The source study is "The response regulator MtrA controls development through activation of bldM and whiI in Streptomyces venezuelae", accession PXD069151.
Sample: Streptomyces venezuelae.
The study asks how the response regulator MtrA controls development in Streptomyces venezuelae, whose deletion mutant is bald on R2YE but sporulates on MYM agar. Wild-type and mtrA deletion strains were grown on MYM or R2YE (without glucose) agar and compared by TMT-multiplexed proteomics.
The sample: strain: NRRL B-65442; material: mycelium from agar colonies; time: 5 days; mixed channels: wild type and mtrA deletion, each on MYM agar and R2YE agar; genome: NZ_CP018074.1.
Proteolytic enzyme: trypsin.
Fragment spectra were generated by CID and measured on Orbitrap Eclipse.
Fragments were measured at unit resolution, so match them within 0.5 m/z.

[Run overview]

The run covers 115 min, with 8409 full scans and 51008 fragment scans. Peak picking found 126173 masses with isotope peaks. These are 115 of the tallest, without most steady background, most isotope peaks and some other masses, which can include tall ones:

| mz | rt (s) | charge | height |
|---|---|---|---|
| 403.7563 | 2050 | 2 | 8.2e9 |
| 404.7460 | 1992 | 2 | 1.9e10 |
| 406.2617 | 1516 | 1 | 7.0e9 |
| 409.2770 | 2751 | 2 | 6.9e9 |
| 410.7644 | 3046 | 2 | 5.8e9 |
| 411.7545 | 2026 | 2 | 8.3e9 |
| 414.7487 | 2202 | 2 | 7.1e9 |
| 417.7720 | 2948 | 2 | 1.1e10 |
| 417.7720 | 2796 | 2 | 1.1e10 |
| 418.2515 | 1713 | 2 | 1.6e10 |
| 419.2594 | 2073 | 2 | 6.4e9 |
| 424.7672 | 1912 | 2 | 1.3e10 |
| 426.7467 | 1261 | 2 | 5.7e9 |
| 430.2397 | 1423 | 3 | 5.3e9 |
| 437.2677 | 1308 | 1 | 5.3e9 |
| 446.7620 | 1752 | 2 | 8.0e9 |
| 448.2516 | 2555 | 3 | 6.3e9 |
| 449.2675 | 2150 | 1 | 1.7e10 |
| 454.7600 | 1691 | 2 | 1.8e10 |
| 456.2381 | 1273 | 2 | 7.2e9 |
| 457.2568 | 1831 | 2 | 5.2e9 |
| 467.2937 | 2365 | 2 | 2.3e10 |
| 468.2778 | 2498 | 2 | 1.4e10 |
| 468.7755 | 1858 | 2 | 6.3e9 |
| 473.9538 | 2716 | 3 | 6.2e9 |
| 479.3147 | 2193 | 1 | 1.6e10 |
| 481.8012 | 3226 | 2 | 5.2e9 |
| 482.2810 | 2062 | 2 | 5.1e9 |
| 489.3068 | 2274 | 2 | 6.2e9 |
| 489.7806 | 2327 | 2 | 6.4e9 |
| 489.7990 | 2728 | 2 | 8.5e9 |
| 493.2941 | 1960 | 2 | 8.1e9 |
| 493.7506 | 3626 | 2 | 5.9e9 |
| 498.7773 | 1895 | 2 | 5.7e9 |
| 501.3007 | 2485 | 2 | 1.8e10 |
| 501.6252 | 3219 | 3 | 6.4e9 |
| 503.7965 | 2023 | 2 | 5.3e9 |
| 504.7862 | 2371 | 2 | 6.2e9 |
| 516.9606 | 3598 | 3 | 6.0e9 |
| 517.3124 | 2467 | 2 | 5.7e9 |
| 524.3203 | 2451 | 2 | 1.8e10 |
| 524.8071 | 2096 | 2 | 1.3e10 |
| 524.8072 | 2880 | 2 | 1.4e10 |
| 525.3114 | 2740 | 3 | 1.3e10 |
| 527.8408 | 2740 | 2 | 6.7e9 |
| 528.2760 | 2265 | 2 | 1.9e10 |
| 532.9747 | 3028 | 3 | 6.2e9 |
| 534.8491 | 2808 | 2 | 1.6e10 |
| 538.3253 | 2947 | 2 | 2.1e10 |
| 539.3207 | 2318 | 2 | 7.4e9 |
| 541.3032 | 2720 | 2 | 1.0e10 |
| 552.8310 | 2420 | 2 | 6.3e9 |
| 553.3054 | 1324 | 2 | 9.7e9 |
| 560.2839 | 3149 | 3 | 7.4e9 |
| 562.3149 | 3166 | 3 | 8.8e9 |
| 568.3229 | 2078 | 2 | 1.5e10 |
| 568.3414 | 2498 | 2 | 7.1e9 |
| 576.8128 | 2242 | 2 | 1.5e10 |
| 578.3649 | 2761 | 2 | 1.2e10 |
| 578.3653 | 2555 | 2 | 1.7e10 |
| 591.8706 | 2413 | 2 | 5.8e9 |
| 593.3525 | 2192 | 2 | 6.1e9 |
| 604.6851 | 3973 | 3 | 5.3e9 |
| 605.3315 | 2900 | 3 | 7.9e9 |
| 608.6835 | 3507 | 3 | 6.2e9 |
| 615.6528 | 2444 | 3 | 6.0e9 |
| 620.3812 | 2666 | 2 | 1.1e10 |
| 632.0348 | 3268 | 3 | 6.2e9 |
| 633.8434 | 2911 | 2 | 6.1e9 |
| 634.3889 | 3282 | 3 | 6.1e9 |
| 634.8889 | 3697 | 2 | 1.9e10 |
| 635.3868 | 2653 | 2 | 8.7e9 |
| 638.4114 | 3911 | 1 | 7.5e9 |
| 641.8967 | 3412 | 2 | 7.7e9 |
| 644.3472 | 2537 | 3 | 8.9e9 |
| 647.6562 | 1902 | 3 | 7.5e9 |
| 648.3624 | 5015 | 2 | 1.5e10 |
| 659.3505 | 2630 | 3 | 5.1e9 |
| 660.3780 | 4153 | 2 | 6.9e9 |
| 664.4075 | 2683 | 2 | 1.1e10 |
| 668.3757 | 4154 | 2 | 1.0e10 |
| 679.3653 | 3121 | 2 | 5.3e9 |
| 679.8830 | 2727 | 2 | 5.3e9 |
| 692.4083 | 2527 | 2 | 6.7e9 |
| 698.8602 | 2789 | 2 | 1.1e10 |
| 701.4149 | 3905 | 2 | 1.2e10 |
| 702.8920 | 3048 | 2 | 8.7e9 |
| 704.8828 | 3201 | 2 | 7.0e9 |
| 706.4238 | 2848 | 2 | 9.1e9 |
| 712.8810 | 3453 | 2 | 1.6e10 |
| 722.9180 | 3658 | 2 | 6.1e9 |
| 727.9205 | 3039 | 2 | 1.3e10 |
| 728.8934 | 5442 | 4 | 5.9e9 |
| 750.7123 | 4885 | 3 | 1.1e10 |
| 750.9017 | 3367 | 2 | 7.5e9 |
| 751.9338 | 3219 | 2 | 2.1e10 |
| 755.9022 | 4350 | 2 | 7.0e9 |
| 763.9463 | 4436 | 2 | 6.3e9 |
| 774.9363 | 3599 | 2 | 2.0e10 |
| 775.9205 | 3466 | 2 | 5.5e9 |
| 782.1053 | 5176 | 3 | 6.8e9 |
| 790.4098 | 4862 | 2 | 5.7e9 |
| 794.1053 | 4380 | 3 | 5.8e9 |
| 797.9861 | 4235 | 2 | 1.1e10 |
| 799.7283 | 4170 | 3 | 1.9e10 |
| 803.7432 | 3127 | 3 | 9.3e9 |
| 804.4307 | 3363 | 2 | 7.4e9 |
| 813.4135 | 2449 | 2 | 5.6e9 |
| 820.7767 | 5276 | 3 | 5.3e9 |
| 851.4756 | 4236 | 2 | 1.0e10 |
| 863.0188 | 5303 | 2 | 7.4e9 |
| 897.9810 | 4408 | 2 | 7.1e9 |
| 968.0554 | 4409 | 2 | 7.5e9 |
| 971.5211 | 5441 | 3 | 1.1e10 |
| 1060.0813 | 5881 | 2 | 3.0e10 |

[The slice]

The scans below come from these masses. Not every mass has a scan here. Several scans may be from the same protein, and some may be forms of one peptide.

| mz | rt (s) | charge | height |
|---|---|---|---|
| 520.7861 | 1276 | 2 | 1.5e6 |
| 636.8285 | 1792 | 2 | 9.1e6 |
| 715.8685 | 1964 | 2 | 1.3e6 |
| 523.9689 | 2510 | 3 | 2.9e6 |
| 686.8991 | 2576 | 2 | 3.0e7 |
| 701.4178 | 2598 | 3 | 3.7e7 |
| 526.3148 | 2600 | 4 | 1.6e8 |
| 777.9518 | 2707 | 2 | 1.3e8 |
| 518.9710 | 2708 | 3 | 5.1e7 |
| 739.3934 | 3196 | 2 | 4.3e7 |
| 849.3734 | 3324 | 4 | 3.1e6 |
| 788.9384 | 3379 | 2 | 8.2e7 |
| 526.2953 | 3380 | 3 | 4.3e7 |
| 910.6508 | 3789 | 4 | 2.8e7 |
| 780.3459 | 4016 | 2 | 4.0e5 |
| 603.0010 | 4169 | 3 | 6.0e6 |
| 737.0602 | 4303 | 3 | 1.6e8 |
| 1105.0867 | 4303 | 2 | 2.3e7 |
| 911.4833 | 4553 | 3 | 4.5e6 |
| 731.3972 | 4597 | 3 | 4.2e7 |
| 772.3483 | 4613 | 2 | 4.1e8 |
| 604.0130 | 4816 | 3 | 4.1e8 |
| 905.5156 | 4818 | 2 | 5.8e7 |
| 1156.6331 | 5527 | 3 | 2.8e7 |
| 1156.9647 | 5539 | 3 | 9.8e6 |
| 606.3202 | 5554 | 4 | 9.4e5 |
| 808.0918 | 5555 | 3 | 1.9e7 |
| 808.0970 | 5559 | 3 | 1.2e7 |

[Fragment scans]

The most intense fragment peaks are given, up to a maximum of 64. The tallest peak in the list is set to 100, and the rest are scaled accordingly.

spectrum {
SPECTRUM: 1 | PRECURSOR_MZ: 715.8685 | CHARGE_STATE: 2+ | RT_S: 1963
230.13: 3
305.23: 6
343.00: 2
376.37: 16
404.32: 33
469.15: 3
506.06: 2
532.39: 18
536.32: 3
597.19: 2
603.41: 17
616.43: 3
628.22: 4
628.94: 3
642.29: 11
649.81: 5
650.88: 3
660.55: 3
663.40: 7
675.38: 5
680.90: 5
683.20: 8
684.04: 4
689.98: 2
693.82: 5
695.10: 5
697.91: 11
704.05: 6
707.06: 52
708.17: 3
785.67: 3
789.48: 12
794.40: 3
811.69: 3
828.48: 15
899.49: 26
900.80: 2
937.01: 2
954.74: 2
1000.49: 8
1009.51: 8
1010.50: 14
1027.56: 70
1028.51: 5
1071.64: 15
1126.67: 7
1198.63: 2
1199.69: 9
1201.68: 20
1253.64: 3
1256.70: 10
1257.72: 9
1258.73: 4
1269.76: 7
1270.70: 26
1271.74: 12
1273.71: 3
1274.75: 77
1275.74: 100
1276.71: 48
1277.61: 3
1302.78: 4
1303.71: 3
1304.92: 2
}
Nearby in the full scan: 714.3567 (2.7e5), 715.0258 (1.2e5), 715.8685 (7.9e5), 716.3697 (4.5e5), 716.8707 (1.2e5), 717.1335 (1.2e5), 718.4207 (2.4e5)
Best match: none found

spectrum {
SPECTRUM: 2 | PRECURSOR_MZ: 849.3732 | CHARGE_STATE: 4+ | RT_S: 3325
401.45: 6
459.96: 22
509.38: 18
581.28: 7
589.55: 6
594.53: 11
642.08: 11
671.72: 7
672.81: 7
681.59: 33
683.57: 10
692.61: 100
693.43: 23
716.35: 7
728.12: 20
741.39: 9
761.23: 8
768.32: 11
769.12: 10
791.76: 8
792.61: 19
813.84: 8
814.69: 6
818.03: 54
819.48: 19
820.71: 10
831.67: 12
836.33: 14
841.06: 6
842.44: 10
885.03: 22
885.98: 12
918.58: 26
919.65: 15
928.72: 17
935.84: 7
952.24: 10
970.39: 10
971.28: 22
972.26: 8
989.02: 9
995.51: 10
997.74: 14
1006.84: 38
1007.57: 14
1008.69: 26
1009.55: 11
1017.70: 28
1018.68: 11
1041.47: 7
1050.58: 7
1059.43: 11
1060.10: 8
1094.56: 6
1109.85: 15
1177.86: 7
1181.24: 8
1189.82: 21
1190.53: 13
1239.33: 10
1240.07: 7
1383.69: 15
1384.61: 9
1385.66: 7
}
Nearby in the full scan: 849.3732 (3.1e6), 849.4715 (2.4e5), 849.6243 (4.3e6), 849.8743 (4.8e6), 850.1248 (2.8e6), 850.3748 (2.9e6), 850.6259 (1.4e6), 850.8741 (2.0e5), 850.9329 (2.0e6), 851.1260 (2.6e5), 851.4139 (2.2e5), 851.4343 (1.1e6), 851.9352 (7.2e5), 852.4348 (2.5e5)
Best match: (+304.21)-QVDTAVVC(+57.02)TTC(+57.02)SGEGAAPGTSAQTC(+57.02)DMC(+57.02)R
Confidence: 99%
Other candidates: nothing close
From: Chaperone protein DnaJ (dnaJ, A0A5P2B9B2)
Ion assignments:
581.28  y4
741.39  y5
842.44  y6
970.39  y7
1041.47  y8
1383.69  y12
692.61  y12^2+
728.12  y13^2+
885.03  y17^2+
928.72  y18^2+
1008.69  y19^2+
1109.85  y21^2+
1189.82  y22^2+
1239.33  y23^2+
819.48  b5
918.58  b6
1017.70  b7
589.55  b8^2+
935.84  b15^2+
971.28  b16^2+
1006.84  b17^2+
997.74  b17-H2O^2+
919.65  b6 iso1
1018.68  b7 iso1
1384.61  y12 iso1

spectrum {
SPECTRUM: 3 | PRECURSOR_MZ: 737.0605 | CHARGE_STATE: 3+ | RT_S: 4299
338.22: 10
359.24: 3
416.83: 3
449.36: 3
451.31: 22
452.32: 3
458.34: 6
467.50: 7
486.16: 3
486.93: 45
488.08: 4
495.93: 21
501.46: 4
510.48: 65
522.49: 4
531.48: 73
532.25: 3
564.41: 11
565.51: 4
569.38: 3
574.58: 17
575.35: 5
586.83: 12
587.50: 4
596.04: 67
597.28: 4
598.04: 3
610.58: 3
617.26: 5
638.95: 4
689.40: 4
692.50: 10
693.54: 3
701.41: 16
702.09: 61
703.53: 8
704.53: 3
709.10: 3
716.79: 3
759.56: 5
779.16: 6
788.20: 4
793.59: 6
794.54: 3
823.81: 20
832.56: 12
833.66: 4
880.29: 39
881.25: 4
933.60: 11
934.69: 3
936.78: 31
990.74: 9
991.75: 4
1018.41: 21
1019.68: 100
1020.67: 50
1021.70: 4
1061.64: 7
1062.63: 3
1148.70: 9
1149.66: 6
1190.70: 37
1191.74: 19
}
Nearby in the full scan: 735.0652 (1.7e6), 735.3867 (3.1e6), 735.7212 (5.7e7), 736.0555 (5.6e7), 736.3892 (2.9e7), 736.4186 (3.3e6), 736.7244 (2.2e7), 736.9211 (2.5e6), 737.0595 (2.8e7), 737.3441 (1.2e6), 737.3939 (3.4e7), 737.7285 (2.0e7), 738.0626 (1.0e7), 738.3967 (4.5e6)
Best match: (+304.21)-GLVEEAGTEPETGAILYR
Confidence: 99%
Other candidates: nothing close
From: SMC-Scp complex subunit ScpB (scpB, A0A5P2DFT3)
Ion assignments:
338.22  y2
451.31  y3
564.41  y4
692.50  y6
793.59  y7
1019.68  y9
510.48  y9^2+
1148.70  y10
689.40  y13^2+
703.53  b4
832.56  b5
1061.64  b8
531.48  b8^2+
1190.70  b9
596.04  b9^2+
709.10  b11^2+
759.56  b12^2+
823.81  b14^2+
880.29  b15^2+
936.78  b16^2+
1018.41  b17^2+
586.83  b9-H2O^2+
574.58  b3 or y10^2+
452.32  y3 iso1
565.51  y4 iso1
693.54  y6 iso1
704.53  b4 iso1
794.54  y7 iso1
833.66  b5 iso1
1020.67  y9 iso1
1062.63  b8 iso1
1149.66  y10 iso1
1191.74  b9 iso1

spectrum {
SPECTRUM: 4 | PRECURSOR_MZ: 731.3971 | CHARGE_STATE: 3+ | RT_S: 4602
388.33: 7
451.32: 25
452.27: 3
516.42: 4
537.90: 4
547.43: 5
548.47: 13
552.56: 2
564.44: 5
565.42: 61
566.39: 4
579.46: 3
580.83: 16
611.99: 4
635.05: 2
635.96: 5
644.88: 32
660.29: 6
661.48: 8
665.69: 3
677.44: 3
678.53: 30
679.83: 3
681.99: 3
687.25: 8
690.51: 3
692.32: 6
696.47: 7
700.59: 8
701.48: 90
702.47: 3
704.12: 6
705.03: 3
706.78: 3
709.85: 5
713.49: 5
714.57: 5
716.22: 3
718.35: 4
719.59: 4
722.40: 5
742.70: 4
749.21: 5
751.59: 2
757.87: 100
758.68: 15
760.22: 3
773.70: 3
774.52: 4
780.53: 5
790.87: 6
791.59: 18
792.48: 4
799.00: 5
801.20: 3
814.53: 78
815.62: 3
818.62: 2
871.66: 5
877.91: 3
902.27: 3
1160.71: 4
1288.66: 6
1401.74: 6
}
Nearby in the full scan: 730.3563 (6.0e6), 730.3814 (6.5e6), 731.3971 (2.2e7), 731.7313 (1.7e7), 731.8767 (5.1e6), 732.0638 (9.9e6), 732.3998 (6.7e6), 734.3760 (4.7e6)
Best match: (+304.21)-FM(+15.99)TSDEEQILLNK(+304.21)
Confidence: 99%
Other candidates: nothing close
From: Sugar ABC transporter substrate-binding protein (DEJ46_00410, A0A5P2AI00)
Ion assignments:
451.32  y1
565.42  y2
678.53  y3
791.59  y4
700.59  b3
1160.71  b7
580.83  b7^2+
1288.66  b8
644.88  b8^2+
1401.74  b9
701.48  b9^2+
757.87  b10^2+
814.53  b11^2+
547.43  y2-H2O
548.47  y2-NH3
661.48  y3-NH3
566.39  y2 iso1
792.48  y4 iso1

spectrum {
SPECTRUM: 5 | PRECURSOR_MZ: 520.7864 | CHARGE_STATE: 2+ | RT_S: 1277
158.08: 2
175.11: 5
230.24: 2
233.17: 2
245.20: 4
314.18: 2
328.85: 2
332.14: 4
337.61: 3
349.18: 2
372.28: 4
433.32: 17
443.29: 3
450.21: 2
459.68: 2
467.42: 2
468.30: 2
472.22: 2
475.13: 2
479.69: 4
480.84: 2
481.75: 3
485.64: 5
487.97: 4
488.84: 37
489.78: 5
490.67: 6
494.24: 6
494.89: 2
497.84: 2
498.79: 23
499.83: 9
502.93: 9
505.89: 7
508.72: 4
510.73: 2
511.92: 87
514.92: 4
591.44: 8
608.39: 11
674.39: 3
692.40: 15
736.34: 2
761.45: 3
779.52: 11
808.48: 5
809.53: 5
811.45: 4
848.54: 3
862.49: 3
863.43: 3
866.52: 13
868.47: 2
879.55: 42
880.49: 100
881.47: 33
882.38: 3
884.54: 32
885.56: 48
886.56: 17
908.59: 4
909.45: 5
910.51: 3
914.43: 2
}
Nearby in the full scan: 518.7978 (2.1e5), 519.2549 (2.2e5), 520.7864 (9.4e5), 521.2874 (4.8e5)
Best match: (+304.21)-QGTTSSR
Confidence: 99%
Other candidates: nothing close
From: Glycerol kinase (glpK, A0A5P2BAJ2)
Ion assignments:
175.11  y1
349.18  y3
450.21  y4
608.39  y6
433.32  b1
591.44  b3
692.40  b4
779.52  b5
866.52  b6
158.08  y1-NH3
245.20  y2-NH3
332.14  y3-NH3
674.39  b4-H2O
761.45  b5-H2O
848.54  b6-H2O
511.92  precursor-H2O^2+

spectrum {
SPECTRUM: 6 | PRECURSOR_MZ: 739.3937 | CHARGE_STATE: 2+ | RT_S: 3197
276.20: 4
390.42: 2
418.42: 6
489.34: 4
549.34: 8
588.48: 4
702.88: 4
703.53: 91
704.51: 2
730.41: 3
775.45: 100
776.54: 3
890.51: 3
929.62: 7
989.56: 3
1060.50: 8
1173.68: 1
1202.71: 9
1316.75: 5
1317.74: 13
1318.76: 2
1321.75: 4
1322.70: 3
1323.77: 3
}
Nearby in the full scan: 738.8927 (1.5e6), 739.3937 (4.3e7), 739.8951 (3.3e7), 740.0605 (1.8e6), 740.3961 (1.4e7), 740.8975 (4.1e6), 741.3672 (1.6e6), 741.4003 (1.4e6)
Best match: (+304.21)-IAVDPDTGETR
Confidence: 95%
Other candidates: nothing close
From: Aldehyde oxidase (DEJ47_02435, A0A5P2BAT7)
Ion assignments:
276.20  y2
775.45  y7
890.51  y8
989.56  y9
1060.50  y10
418.42  b1
489.34  b2
588.48  b3
703.53  b4
1202.71  b9
390.42  a1
730.41  precursor-H2O^2+
704.51  b4 iso1
776.54  y7 iso1

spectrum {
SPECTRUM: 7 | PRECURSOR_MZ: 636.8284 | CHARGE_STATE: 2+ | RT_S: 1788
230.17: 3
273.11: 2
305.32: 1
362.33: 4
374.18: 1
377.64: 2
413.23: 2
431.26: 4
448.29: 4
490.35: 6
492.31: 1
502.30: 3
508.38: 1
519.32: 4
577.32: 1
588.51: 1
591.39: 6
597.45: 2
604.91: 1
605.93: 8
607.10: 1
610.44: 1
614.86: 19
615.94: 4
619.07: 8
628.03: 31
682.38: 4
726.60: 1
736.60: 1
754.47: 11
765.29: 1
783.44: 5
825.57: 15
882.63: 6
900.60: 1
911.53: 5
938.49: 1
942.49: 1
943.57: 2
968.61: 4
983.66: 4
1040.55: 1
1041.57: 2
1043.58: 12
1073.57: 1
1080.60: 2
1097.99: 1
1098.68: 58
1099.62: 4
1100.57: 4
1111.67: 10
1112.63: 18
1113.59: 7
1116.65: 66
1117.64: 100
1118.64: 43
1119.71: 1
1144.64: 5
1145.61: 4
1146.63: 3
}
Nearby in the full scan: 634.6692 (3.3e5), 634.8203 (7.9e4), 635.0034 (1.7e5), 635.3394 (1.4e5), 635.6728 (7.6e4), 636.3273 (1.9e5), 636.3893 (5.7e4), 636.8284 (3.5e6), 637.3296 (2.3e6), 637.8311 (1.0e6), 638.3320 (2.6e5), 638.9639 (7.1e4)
Best match: (+304.21)-GQTYAGTDR
Confidence: 99%
Other candidates: nothing close
From: Adenine DNA glycosylase (DEJ51_18750, A0A5P2DP42)
Ion assignments:
448.29  y4
519.32  y5
682.38  y6
783.44  y7
911.53  y8
362.33  b1
490.35  b2
591.39  b3
754.47  b4
825.57  b5
882.63  b6
983.66  b7
1098.68  b8
431.26  y4-NH3
502.30  y5-NH3
628.03  precursor-H2O^2+
1099.62  b8 iso1

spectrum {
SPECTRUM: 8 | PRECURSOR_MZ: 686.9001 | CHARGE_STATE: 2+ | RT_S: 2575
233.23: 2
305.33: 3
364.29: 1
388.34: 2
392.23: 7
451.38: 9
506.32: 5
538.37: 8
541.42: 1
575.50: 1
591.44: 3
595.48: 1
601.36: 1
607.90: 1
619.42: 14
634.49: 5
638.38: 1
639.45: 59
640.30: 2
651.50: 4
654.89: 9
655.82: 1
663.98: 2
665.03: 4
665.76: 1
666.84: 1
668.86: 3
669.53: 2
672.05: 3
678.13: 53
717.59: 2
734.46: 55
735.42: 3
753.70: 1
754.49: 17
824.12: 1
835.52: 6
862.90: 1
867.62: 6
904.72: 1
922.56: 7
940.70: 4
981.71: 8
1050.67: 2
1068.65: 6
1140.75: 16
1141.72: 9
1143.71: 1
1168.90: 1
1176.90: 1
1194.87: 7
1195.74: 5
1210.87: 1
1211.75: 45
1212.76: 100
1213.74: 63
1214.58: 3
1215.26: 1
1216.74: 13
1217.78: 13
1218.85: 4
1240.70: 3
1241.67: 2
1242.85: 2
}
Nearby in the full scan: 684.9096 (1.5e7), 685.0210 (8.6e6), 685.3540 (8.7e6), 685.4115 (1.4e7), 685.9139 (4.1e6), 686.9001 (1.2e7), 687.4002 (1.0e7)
Best match: (+304.21)-SNIDTSK(+304.21)
Confidence: 99%
Other candidates: nothing close
From: Maltose/maltodextrin-binding periplasmic protein (malE, P0AEX9, Escherichia coli)
Ion assignments:
451.38  y1
538.37  y2
639.45  y3
754.49  y4
867.62  y5
981.71  y6
392.23  b1
506.32  b2
619.42  b3
734.46  b4
835.52  b5
922.56  b6
591.44  a3
678.13  precursor-H2O^2+
640.30  y3 iso1
735.42  b4 iso1

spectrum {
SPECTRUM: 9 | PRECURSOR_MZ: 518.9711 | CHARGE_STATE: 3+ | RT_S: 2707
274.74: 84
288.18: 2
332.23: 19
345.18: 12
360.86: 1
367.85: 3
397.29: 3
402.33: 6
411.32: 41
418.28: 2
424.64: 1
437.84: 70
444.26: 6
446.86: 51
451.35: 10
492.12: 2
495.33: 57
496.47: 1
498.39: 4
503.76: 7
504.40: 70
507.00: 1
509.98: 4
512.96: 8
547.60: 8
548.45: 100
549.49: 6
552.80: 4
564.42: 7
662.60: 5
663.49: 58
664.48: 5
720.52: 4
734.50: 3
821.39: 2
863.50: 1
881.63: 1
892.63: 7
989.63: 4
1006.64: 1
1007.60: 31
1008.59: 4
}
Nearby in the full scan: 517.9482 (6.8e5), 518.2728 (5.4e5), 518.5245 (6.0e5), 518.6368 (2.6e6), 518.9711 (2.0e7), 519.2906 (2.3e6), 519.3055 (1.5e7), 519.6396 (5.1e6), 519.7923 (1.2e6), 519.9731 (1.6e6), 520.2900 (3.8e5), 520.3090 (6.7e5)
Best match: (+304.21)-GTTVGTADPK(+304.21)
Confidence: 99%
Other candidates: nothing close
From: Heme ABC transporter ATP-binding protein (DEJ50_20205, A0A5P2D3R3)
Ion assignments:
451.35  y1
548.45  y2
274.74  y2^2+
734.50  y4
367.85  y4^2+
564.42  b3
720.52  b5
411.32  b6^2+
1007.60  b8
504.40  b8^2+
552.80  b9^2+
402.33  b6-H2O^2+
989.63  b8-H2O
495.33  b8-H2O^2+
332.23  y3^2+ or b4^2+
437.84  b7-H2O^2+ or y6-H2O^2+
446.86  y6^2+ or b7^2+
663.49  y3 or b4
512.96  precursor-H2O^3+
549.49  y2 iso1
1008.59  b8 iso1

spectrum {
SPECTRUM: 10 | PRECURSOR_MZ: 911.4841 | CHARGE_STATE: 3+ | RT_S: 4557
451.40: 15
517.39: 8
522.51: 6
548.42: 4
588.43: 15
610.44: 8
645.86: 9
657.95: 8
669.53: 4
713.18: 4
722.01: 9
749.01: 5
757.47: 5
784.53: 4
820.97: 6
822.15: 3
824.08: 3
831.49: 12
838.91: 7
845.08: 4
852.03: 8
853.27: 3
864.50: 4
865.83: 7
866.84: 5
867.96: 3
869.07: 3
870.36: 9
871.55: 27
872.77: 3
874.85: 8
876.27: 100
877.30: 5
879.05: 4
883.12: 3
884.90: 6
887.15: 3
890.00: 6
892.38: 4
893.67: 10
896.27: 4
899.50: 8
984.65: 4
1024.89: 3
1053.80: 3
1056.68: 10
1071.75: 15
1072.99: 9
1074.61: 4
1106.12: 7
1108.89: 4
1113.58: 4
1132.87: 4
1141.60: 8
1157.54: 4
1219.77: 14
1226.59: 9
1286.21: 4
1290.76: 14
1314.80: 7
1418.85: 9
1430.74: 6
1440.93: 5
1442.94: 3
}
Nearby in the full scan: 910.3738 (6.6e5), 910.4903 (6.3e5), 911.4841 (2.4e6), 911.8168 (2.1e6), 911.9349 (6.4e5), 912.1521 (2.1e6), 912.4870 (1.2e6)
Best match: (+304.21)-IVAPGNAEYAQN(+0.98)QSLSDFAK(+304.21)
Confidence: 60%
Other candidates: (+304.21)-IVAPGNAEYAQNQ(+0.98)SLSDFAK(+304.21) (prob. 40%)
Localization is not certain.
From: Sugar ABC transporter substrate-binding protein (DEJ46_00410, A0A5P2AI00)
Ion assignments, taking the likeliest candidate:
451.40  y1
522.51  y2
669.53  y3
784.53  y4
871.55  y5
984.65  y6
1071.75  y7
1314.80  y9
657.95  y9^2+
1442.94  y10
722.01  y10^2+
757.47  y11^2+
838.91  y12^2+
517.39  b2
588.43  b3
1056.68  b8
1219.77  b9
1290.76  b10
645.86  b10^2+
1418.85  b11
831.49  b13^2+
1106.12  b18^2+
1141.60  b19^2+

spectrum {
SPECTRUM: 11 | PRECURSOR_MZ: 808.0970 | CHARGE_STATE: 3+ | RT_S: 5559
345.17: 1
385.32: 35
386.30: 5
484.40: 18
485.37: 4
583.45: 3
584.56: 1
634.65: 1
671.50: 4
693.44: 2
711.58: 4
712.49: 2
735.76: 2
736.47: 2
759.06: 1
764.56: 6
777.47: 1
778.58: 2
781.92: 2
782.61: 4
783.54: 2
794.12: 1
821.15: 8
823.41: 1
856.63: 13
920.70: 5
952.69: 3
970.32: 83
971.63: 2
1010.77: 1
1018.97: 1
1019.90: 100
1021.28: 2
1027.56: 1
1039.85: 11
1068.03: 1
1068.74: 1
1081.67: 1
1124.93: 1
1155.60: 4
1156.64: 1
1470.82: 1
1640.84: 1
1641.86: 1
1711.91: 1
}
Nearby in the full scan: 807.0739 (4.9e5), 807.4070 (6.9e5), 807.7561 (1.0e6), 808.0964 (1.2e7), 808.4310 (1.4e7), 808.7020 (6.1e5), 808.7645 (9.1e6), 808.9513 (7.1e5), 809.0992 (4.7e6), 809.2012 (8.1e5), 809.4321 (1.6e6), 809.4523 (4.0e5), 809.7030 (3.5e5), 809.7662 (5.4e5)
Best match: (+304.21)-YDVTDEQWEGLAQVVPLR
Confidence: 90%
Other candidates: nothing close
From: Cell division protein SepF (DEJ51_25750, A0A5P2DWY5)
Ion assignments:
385.32  y3
484.40  y4
711.58  y6
782.61  y7
952.69  y9
1027.56  b6
1155.60  b7
671.50  b8^2+
1640.84  b11
1711.91  b12
856.63  b12^2+
970.32  b14^2+
1019.90  b15^2+
386.30  y3 iso1
485.37  y4 iso1
712.49  y6 iso1
1156.64  b7 iso1
1641.86  b11 iso1

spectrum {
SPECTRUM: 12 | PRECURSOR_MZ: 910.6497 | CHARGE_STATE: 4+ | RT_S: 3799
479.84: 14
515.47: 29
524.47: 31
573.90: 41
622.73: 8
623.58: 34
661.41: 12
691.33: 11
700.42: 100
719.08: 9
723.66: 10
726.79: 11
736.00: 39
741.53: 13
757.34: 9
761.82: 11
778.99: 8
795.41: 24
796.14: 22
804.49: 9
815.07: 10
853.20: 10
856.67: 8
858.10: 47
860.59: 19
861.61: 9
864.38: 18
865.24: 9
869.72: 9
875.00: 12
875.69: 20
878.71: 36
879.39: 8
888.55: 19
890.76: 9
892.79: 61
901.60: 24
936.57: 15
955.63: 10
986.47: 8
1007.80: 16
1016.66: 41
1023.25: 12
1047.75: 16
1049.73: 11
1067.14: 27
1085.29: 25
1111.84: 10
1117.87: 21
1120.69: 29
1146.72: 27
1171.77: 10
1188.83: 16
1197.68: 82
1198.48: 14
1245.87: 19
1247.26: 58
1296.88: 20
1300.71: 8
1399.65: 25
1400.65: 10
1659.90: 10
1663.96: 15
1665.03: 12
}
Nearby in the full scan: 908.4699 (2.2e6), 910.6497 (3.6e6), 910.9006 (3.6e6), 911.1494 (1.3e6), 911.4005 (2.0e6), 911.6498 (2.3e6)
Best match: (+304.21)-DIQVDTAVVC(+57.02)TTC(+57.02)SGEGAAPGTSAQTC(+57.02)DM(+15.99)C(+57.02)R via the M+1 peak
Confidence: 98%
Other candidates: nothing close
From: Chaperone protein DnaJ (dnaJ, A0A5P2B9B2)
Ion assignments:
757.34  y5
858.10  y6
986.47  y7
1399.65  y12
700.42  y12^2+
736.00  y13^2+
864.38  y16^2+
892.79  y17^2+
936.57  y18^2+
1016.66  y19^2+
1067.14  y20^2+
1117.87  y21^2+
1247.26  y23^2+
1296.88  y24^2+
661.41  b3
875.69  b5
1047.75  b7
524.47  b7^2+
1146.72  b8
573.90  b8^2+
1245.87  b9
1049.73  b17^2+
1085.29  b18^2+
1120.69  b19^2+
515.47  b2-H2O
1111.84  b19-H2O^2+
623.58  y10^2+ or b9^2+
1197.68  y22^2+ or b21^2+
1400.65  y12 iso1

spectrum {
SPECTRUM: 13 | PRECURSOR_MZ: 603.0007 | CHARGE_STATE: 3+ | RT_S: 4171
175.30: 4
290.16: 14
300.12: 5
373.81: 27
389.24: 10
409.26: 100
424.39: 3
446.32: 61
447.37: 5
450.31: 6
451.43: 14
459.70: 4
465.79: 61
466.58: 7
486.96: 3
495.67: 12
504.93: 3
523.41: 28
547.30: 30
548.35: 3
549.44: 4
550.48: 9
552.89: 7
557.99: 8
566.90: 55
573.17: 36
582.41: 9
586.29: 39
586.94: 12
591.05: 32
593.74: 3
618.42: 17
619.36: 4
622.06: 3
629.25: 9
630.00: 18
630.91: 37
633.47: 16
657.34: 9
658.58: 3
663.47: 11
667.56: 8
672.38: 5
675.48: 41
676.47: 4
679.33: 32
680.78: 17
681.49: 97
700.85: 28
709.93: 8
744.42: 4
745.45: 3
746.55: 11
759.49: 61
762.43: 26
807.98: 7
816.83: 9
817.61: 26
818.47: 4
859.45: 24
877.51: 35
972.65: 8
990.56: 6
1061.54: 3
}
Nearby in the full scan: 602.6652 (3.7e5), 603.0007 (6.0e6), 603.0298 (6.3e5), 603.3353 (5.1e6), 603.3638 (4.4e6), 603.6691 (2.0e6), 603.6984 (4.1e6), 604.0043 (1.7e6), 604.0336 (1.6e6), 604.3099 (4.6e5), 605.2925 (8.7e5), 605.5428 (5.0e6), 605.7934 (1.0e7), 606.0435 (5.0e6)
Best match: (+304.21)-ASVALALDSGATGVDR
Confidence: 99%
Other candidates: nothing close
From: TetR family transcriptional regulator (DEJ46_08545, A0A5P2ANL0)
Ion assignments:
175.30  y1
290.16  y2
389.24  y3
446.32  y4
547.30  y5
618.42  y6
675.48  y7
762.43  y8
877.51  y9
990.56  y10
495.67  y10^2+
1061.54  y11
633.47  b4
746.55  b5
817.61  b6
523.41  b8^2+
566.90  b9^2+
630.91  b11^2+
681.49  b12^2+
709.93  b13^2+
759.49  b14^2+
657.34  y7-H2O
744.42  y8-H2O
859.45  y9-H2O
486.96  y10-H2O^2+
557.99  b9-H2O^2+
622.06  b11-H2O^2+
807.98  b15-H2O^2+
447.37  y4 iso1
548.35  y5 iso1
619.36  y6 iso1
676.47  y7 iso1
818.47  b6 iso1

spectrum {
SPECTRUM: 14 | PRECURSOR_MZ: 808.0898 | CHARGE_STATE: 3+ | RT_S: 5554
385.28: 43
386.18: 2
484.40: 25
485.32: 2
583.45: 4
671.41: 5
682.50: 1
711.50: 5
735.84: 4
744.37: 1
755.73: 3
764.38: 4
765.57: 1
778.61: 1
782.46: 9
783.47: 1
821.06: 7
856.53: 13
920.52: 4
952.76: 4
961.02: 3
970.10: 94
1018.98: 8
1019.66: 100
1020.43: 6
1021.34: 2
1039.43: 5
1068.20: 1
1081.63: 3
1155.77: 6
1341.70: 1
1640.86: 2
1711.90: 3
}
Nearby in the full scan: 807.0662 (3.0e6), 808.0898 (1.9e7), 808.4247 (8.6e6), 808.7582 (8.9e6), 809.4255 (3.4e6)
The same precursor as scan 11 and at about the same time. Shared peaks include that scan's b12^2+, b14^2+, b15^2+, y3, y4, y6, y7 and y9.
Best match: (+304.21)-YDVTDEQWEGLAQVVPLR
Confidence: 99%
Other candidates: nothing close
From: Cell division protein SepF (DEJ51_25750, A0A5P2DWY5)
Ion assignments:
385.28  y3
484.40  y4
711.50  y6
782.46  y7
952.76  y9
1081.63  y10
682.50  b3
1155.77  b7
1341.70  b8
671.41  b8^2+
735.84  b9^2+
764.38  b10^2+
1640.86  b11
1711.90  b12
856.53  b12^2+
970.10  b14^2+
1019.66  b15^2+
961.02  b14-H2O^2+
386.18  y3 iso1
485.32  y4 iso1

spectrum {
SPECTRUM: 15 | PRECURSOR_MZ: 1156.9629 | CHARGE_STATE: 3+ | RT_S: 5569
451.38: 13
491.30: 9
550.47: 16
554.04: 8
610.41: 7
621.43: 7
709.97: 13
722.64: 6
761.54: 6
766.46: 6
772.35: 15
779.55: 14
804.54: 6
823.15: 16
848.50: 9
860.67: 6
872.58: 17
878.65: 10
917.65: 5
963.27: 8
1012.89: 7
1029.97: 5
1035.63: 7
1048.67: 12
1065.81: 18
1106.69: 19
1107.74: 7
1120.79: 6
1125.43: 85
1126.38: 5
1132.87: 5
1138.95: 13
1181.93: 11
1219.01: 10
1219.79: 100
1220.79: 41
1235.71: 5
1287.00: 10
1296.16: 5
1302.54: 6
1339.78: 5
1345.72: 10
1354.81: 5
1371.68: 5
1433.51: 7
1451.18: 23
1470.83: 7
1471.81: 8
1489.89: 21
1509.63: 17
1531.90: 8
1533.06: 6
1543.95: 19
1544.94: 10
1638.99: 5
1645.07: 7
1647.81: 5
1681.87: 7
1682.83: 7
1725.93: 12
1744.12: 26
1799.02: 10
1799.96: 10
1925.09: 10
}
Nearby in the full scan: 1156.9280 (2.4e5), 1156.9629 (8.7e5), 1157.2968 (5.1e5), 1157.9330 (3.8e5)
Best match: (+304.21)-DTLATSAAALPQVPEESQFETVVGTAVK(+304.21) via the M+1 peak
Confidence: 65%
Other candidates: (+304.21)-DTLATSAAALPQVPEESQ(+0.98)FETVVGTAVK(+304.21) (prob. 20%)
Deamidation and a 13C precursor both add about 1 Da.
From: Sugar ABC transporter substrate-binding protein (DEJ46_00410, A0A5P2AI00)
Ion assignments, taking the likeliest candidate:
451.38  y1
550.47  y2
621.43  y3
722.64  y4
779.55  y5
878.65  y6
1354.81  y10
1925.09  y15
963.27  y15^2+
1012.89  y16^2+
1125.43  y18^2+
1181.93  y19^2+
1035.63  b8
1106.69  b9
1219.79  b10
610.41  b10^2+
1543.95  b13
1509.63  b27^2+
761.54  y5-H2O
860.67  y6-H2O
1681.87  y13-NH3
1048.67  b18-H2O^2+
1287.00  b22-H2O^2+
1107.74  b9 iso1
1220.79  b10 iso1
1544.94  b13 iso1
1682.83  y13-NH3 iso1

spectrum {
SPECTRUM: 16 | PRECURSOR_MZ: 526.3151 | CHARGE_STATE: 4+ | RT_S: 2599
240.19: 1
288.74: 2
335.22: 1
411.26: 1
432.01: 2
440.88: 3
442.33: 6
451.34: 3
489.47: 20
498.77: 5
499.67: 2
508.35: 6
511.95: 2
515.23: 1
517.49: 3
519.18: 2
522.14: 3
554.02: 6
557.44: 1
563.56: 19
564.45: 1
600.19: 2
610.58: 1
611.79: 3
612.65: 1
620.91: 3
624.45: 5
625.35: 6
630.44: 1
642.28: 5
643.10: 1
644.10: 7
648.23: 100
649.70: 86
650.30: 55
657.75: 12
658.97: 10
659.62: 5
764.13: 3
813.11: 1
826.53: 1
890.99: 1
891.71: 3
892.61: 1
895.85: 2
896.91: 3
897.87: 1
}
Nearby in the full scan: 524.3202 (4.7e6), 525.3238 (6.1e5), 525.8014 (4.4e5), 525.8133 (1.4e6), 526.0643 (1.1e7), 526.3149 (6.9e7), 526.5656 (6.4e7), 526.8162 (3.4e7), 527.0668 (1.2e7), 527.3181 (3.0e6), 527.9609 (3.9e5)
Best match: (+304.21)-RDASQDEIK(+304.21)K(+304.21)
Confidence: 90%
Other candidates: nothing close
From: Chaperone protein DnaJ (dnaJ, A0A5P2B9B2)
Ion assignments:
451.34  y1
442.33  y2^2+
563.56  y4^2+
620.91  y5^2+
764.13  y8^2+
288.74  b2^2+
489.47  b6^2+
554.02  b7^2+

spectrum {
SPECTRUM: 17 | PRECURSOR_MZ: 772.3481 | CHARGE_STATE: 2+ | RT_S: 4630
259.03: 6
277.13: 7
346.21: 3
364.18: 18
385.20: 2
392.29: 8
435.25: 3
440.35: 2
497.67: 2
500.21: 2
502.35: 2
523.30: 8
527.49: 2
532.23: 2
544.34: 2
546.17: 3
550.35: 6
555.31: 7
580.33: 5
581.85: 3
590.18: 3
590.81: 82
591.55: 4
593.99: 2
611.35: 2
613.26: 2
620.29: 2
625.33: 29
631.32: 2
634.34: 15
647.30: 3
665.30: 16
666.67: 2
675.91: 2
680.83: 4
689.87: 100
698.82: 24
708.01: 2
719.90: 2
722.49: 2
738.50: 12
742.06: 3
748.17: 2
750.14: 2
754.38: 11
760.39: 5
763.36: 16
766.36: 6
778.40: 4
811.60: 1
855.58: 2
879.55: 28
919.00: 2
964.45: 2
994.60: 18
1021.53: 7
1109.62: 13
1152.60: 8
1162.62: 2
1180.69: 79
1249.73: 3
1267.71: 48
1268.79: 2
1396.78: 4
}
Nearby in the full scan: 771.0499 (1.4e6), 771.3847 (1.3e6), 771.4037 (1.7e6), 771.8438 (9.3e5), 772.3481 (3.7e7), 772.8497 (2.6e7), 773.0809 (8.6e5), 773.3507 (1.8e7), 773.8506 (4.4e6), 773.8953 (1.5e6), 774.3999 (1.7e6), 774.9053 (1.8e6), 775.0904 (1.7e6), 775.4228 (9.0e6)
Best match: (+304.21)-SMGWLDESGEE
Confidence: 60%
Other candidates: (+304.21)-SMGWLDEGSEE (prob. 35%)
Two adjacent residues could be the other way round.
From: Glycerol kinase (glpK, A0A5P2BAJ2), if the peptide is right
Ion assignments, taking the likeliest candidate:
277.13  y2
550.35  y5
665.30  y6
778.40  y7
1021.53  y9
1152.60  y10
392.29  b1
523.30  b2
580.33  b3
766.36  b4
879.55  b5
994.60  b6
1267.71  b9
1396.78  b10
259.03  y2-H2O
647.30  y6-H2O
760.39  y7-H2O
1249.73  b9-H2O
364.18  a1
738.50  a4
763.36  precursor-H2O^2+
1268.79  b9 iso1

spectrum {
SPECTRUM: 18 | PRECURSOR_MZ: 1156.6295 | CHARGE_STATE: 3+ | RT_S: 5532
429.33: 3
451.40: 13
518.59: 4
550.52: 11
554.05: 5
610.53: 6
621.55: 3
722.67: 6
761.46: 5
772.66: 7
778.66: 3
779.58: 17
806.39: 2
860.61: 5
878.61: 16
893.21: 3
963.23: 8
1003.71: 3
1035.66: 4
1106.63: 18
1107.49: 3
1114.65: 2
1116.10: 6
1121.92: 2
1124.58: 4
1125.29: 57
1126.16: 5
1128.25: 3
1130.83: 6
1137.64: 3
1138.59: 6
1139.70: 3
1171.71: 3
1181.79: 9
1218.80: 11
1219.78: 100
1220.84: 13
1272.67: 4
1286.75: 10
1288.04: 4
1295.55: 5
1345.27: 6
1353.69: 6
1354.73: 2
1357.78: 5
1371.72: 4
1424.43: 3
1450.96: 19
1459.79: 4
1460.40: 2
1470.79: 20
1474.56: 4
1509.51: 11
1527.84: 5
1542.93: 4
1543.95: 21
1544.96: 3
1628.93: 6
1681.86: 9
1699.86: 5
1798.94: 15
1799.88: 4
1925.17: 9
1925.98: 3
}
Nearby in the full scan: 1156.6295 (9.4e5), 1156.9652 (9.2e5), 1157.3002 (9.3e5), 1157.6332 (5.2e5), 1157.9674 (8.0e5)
Best match: (+304.21)-DTLATSAAALPQVPEESQFETVVGTAVK(+304.21)
Confidence: 99%
Other candidates: nothing close
From: Sugar ABC transporter substrate-binding protein (DEJ46_00410, A0A5P2AI00)
Ion assignments:
451.40  y1
550.52  y2
621.55  y3
722.67  y4
779.58  y5
878.61  y6
1925.17  y15
963.23  y15^2+
1125.29  y18^2+
1181.79  y19^2+
1474.56  y26^2+
806.39  b5
1035.66  b8
1106.63  b9
1219.78  b10
1543.95  b13
1345.27  b23^2+
1424.43  b25^2+
1459.79  b26^2+
1509.51  b27^2+
860.61  y6-H2O
1003.71  y16-H2O^2+
1286.75  b22-H2O^2+
1450.96  b26-H2O^2+
1107.49  b9 iso1
1220.84  b10 iso1
1544.96  b13 iso1
1925.98  y15 iso1

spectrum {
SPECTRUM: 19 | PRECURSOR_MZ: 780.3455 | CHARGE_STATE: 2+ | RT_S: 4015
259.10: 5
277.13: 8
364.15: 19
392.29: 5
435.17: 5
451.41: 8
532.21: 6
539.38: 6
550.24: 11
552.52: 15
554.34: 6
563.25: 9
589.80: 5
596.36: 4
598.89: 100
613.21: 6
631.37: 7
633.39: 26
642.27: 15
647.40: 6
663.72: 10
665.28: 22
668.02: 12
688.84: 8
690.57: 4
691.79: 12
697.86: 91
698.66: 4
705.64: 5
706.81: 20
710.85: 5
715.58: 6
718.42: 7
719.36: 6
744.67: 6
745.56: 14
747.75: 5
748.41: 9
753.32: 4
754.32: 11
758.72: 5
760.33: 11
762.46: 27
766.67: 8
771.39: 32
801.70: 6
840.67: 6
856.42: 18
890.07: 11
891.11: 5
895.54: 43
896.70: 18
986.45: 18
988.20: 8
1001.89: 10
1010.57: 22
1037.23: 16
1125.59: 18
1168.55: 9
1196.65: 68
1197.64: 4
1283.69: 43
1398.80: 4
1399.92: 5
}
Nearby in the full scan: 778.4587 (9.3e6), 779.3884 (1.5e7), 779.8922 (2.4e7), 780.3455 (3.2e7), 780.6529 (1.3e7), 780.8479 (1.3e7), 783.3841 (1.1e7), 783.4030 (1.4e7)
Best match: (+304.21)-SM(+15.99)GWLDESGEE
Confidence: 85%
Other candidates: (+304.21)-SM(+15.99)GWLDEGSEE (prob. 15%)
Two adjacent residues could be the other way round.
From: Glycerol kinase (glpK, A0A5P2BAJ2)
Ion assignments, taking the likeliest candidate:
277.13  y2
550.24  y5
665.28  y6
1168.55  y10
392.29  b1
539.38  b2
596.36  b3
895.54  b5
1010.57  b6
1283.69  b9
259.10  y2-H2O
532.21  y5-H2O
647.40  y6-H2O
760.33  y7-H2O
771.39  precursor-H2O^2+
896.70  b5 iso1

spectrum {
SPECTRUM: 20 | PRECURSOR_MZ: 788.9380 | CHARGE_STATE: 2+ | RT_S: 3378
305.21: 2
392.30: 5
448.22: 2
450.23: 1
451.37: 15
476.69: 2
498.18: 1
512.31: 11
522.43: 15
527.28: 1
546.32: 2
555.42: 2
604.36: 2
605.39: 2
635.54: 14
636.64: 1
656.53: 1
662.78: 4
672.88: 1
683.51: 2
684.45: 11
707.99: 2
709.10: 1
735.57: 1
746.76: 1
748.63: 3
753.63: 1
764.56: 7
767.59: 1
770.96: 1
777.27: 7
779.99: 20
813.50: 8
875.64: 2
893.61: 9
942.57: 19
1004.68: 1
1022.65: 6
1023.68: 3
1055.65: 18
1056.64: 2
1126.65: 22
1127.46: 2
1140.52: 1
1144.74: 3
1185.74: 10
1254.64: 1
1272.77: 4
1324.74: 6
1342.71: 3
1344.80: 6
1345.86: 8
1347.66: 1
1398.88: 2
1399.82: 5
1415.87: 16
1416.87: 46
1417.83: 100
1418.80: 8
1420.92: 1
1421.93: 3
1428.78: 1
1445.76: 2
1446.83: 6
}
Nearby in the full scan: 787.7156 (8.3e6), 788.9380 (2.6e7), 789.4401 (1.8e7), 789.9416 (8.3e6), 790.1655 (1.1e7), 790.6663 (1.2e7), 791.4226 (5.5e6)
Best match: (+304.21)-SYEEELAK(+304.21)
Confidence: 99%
Other candidates: nothing close
From: Maltose/maltodextrin-binding periplasmic protein (malE, P0AEX9, Escherichia coli)
Ion assignments:
451.37  y1
522.43  y2
635.54  y3
764.56  y4
893.61  y5
1022.65  y6
1185.74  y7
392.30  b1
555.42  b2
684.45  b3
813.50  b4
942.57  b5
1055.65  b6
1126.65  b7
779.99  precursor-H2O^2+
636.64  y3 iso1
1023.68  y6 iso1
1056.64  b6 iso1
1127.46  b7 iso1

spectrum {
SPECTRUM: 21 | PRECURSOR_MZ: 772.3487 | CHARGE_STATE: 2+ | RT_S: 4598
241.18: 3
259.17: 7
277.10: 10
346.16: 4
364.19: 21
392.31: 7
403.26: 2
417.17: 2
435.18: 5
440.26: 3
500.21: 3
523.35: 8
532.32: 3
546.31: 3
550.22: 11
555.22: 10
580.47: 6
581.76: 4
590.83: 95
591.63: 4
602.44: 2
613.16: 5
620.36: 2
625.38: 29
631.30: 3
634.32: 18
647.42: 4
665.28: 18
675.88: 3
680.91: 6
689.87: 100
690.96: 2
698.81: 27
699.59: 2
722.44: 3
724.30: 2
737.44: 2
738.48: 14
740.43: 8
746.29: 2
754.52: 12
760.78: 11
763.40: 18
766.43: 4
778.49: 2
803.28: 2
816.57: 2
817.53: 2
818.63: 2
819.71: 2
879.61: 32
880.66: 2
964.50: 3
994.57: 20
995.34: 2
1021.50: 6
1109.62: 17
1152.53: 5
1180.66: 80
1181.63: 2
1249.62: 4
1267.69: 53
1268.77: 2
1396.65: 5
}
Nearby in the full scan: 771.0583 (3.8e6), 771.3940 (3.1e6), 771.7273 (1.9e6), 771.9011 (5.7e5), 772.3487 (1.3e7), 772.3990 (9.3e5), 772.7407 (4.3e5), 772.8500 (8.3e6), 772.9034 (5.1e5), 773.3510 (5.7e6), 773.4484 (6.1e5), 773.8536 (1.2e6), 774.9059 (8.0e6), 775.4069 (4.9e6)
Relative to scan 19, this peptide measures about 15.99 Da lighter. Recurring here: that scan's b1, y2, y5 and y6. Moved by the same mass: that scan's b2 to 523.35, b3 to 580.47, b5 to 879.61, b6 to 994.57, b9 to 1267.69.
Best match: (+304.21)-SMGWLDESGEE
Confidence: 75%
Other candidates: (+304.21)-SMGWLDEGSEE (prob. 20%)
Two adjacent residues could be the other way round.
From: Glycerol kinase (glpK, A0A5P2BAJ2), if the peptide is right
Ion assignments, taking the likeliest candidate:
277.10  y2
550.22  y5
665.28  y6
778.49  y7
964.50  y8
1021.50  y9
1152.53  y10
392.31  b1
523.35  b2
580.47  b3
766.43  b4
879.61  b5
994.57  b6
1267.69  b9
1396.65  b10
259.17  y2-H2O
532.32  y5-H2O
647.42  y6-H2O
1249.62  b9-H2O
364.19  a1
738.48  a4
763.40  precursor-H2O^2+
880.66  b5 iso1
1268.77  b9 iso1

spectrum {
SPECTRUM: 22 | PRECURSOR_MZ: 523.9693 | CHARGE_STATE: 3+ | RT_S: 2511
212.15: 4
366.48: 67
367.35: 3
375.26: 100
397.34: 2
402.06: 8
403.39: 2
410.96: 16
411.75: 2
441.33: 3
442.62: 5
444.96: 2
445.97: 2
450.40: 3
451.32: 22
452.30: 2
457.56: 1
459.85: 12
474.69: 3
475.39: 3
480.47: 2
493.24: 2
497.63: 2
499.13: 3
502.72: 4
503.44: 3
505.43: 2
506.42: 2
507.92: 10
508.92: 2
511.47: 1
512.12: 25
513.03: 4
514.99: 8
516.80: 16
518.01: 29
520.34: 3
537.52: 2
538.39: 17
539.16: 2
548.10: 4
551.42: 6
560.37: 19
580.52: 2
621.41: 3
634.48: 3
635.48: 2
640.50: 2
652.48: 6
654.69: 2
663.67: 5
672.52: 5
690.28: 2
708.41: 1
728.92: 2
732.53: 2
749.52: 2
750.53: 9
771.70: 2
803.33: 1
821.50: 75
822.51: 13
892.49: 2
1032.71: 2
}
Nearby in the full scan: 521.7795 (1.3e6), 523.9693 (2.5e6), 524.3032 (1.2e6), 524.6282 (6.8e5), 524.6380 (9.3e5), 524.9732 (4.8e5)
Best match: ILGHVTEAPNSK(+304.21)
Confidence: 99%
Other candidates: nothing close
From: Heme ABC transporter ATP-binding protein (DEJ50_20205, A0A5P2D3R3)
Ion assignments:
451.32  y1
538.39  y2
652.48  y3
375.26  y4^2+
410.96  y5^2+
475.39  y6^2+
672.52  y10^2+
621.41  b6
750.53  b7
821.50  b8
459.85  b9^2+
560.37  b11^2+
634.48  y3-H2O
403.39  b4-H2O
507.92  b10-H2O^2+
551.42  b11-H2O^2+
516.80  b10^2+ or y7-H2O^2+
518.01  precursor-H2O^3+
452.30  y1 iso1
822.51  b8 iso1

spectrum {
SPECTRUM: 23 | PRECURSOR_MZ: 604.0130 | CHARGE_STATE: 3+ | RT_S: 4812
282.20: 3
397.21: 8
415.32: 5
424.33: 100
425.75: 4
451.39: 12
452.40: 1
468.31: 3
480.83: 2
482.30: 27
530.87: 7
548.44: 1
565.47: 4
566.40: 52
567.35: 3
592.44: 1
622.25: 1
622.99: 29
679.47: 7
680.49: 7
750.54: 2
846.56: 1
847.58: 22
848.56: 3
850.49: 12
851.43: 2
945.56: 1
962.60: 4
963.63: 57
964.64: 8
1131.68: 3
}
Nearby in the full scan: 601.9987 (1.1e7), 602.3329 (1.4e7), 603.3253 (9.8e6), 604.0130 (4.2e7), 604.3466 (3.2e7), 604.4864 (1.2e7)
Best match: (+304.21)-TWEEIPALDK(+304.21)
Confidence: 99%
Other candidates: nothing close
From: Maltose/maltodextrin-binding periplasmic protein (malE, P0AEX9, Escherichia coli)
Ion assignments:
451.39  y1
566.40  y2
679.47  y3
750.54  y4
847.58  y5
424.33  y5^2+
592.44  b2
850.49  b4
425.75  b4^2+
963.63  b5
482.30  b5^2+
530.87  b6^2+
1131.68  b7
622.99  b8^2+
415.32  y5-H2O^2+
452.40  y1 iso1
567.35  y2 iso1
848.56  y5 iso1
851.43  b4 iso1
964.64  b5 iso1

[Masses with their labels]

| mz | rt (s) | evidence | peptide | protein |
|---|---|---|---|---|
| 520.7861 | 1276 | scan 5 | (+304.21)-QGTTSSR | glpK |
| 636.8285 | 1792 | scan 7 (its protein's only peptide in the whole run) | (+304.21)-GQTYAGTDR | Adenine DNA glycosylase (A0A5P2DP42) (rests on one peptide) |
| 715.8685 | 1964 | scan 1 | unlabelled | - |
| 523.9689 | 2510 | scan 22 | ILGHVTEAPNSK(+304.21) | Heme ABC transporter ATP-binding protein (A0A5P2D3R3) |
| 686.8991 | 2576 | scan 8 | (+304.21)-SNIDTSK(+304.21) | malE |
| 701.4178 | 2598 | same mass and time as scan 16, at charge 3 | (+304.21)-RDASQDEIK(+304.21)K(+304.21) | dnaJ |
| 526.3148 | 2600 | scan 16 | (+304.21)-RDASQDEIK(+304.21)K(+304.21) | dnaJ |
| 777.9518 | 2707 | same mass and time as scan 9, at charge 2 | (+304.21)-GTTVGTADPK(+304.21) | Heme ABC transporter ATP-binding protein (A0A5P2D3R3) |
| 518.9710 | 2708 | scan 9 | (+304.21)-GTTVGTADPK(+304.21) | Heme ABC transporter ATP-binding protein (A0A5P2D3R3) |
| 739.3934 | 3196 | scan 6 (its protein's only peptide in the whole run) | (+304.21)-IAVDPDTGETR | Aldehyde oxidase (A0A5P2BAT7) (rests on one peptide) |
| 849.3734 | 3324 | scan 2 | (+304.21)-QVDTAVVC(+57.02)TTC(+57.02)SGEGAAPGTSAQTC(+57.02)DMC(+57.02)R | dnaJ |
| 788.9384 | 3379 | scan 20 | (+304.21)-SYEEELAK(+304.21) | malE |
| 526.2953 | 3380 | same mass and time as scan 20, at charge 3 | (+304.21)-SYEEELAK(+304.21) | malE |
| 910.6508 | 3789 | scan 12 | (+304.21)-DIQVDTAVVC(+57.02)TTC(+57.02)SGEGAAPGTSAQTC(+57.02)DM(+15.99)C(+57.02)R via the M+1 peak | dnaJ |
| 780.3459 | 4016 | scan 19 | (+304.21)-SM(+15.99)GWLDESGEE | glpK |
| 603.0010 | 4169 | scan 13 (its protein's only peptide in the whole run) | (+304.21)-ASVALALDSGATGVDR | TetR family transcriptional regulator (A0A5P2ANL0) (rests on one peptide) |
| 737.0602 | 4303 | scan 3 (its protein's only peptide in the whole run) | (+304.21)-GLVEEAGTEPETGAILYR | scpB (rests on one peptide) |
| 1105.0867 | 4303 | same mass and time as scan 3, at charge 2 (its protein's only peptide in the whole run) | (+304.21)-GLVEEAGTEPETGAILYR | scpB (rests on one peptide) |
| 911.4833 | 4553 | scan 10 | (+304.21)-IVAPGNAEYAQN(+0.98)QSLSDFAK(+304.21) (site uncertain) | Sugar ABC transporter substrate-binding protein (A0A5P2AI00) |
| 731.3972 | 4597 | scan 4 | (+304.21)-FM(+15.99)TSDEEQILLNK(+304.21) | Sugar ABC transporter substrate-binding protein (A0A5P2AI00) |
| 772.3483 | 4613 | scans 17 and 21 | (+304.21)-SMGWLDESGEE (uncertain) | glpK, if the peptide is right |
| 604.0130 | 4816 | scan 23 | (+304.21)-TWEEIPALDK(+304.21) | malE |
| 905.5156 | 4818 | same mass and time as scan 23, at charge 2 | (+304.21)-TWEEIPALDK(+304.21) | malE |
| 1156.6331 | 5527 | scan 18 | (+304.21)-DTLATSAAALPQVPEESQFETVVGTAVK(+304.21) | Sugar ABC transporter substrate-binding protein (A0A5P2AI00) |
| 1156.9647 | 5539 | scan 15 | (+304.21)-DTLATSAAALPQVPEESQFETVVGTAVK(+304.21) via the M+1 peak (uncertain) | Sugar ABC transporter substrate-binding protein (A0A5P2AI00) |
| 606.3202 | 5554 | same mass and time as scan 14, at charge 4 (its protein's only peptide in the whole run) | (+304.21)-YDVTDEQWEGLAQVVPLR | Cell division protein SepF (A0A5P2DWY5) (rests on one peptide) |
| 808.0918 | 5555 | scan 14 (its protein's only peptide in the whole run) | (+304.21)-YDVTDEQWEGLAQVVPLR | Cell division protein SepF (A0A5P2DWY5) (rests on one peptide) |
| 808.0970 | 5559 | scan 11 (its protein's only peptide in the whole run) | (+304.21)-YDVTDEQWEGLAQVVPLR | Cell division protein SepF (A0A5P2DWY5) (rests on one peptide) |

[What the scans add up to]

- Scans 2, 12 and 16: 3 peptides of Chaperone protein DnaJ (dnaJ, A0A5P2B9B2). These scans cover residues 13-22 and 135-165 of its 379 residues.
- Scans 4, 10, 15 and 18: 3 peptides of Sugar ABC transporter substrate-binding protein (DEJ46_00410, A0A5P2AI00). These scans cover residues 248-267, 337-349 and 376-403 of its 434 residues.
- Scans 5 and 19: 2 peptides of Glycerol kinase (glpK, A0A5P2BAJ2). These scans cover residues 16-22 and 504-514 of its 514 residues. Scans 17 and 21 may belong here too.
- Scans 8, 20 and 23: 3 peptides of Maltose/maltodextrin-binding periplasmic protein (malE, P0AEX9, Escherichia coli). These scans cover residues 154-163, 259-265 and 332-339 of its 396 residues.
- Scans 9 and 22: 2 peptides of Heme ABC transporter ATP-binding protein (DEJ50_20205, A0A5P2D3R3). These scans cover residues 230-239 and 397-408 of its 566 residues.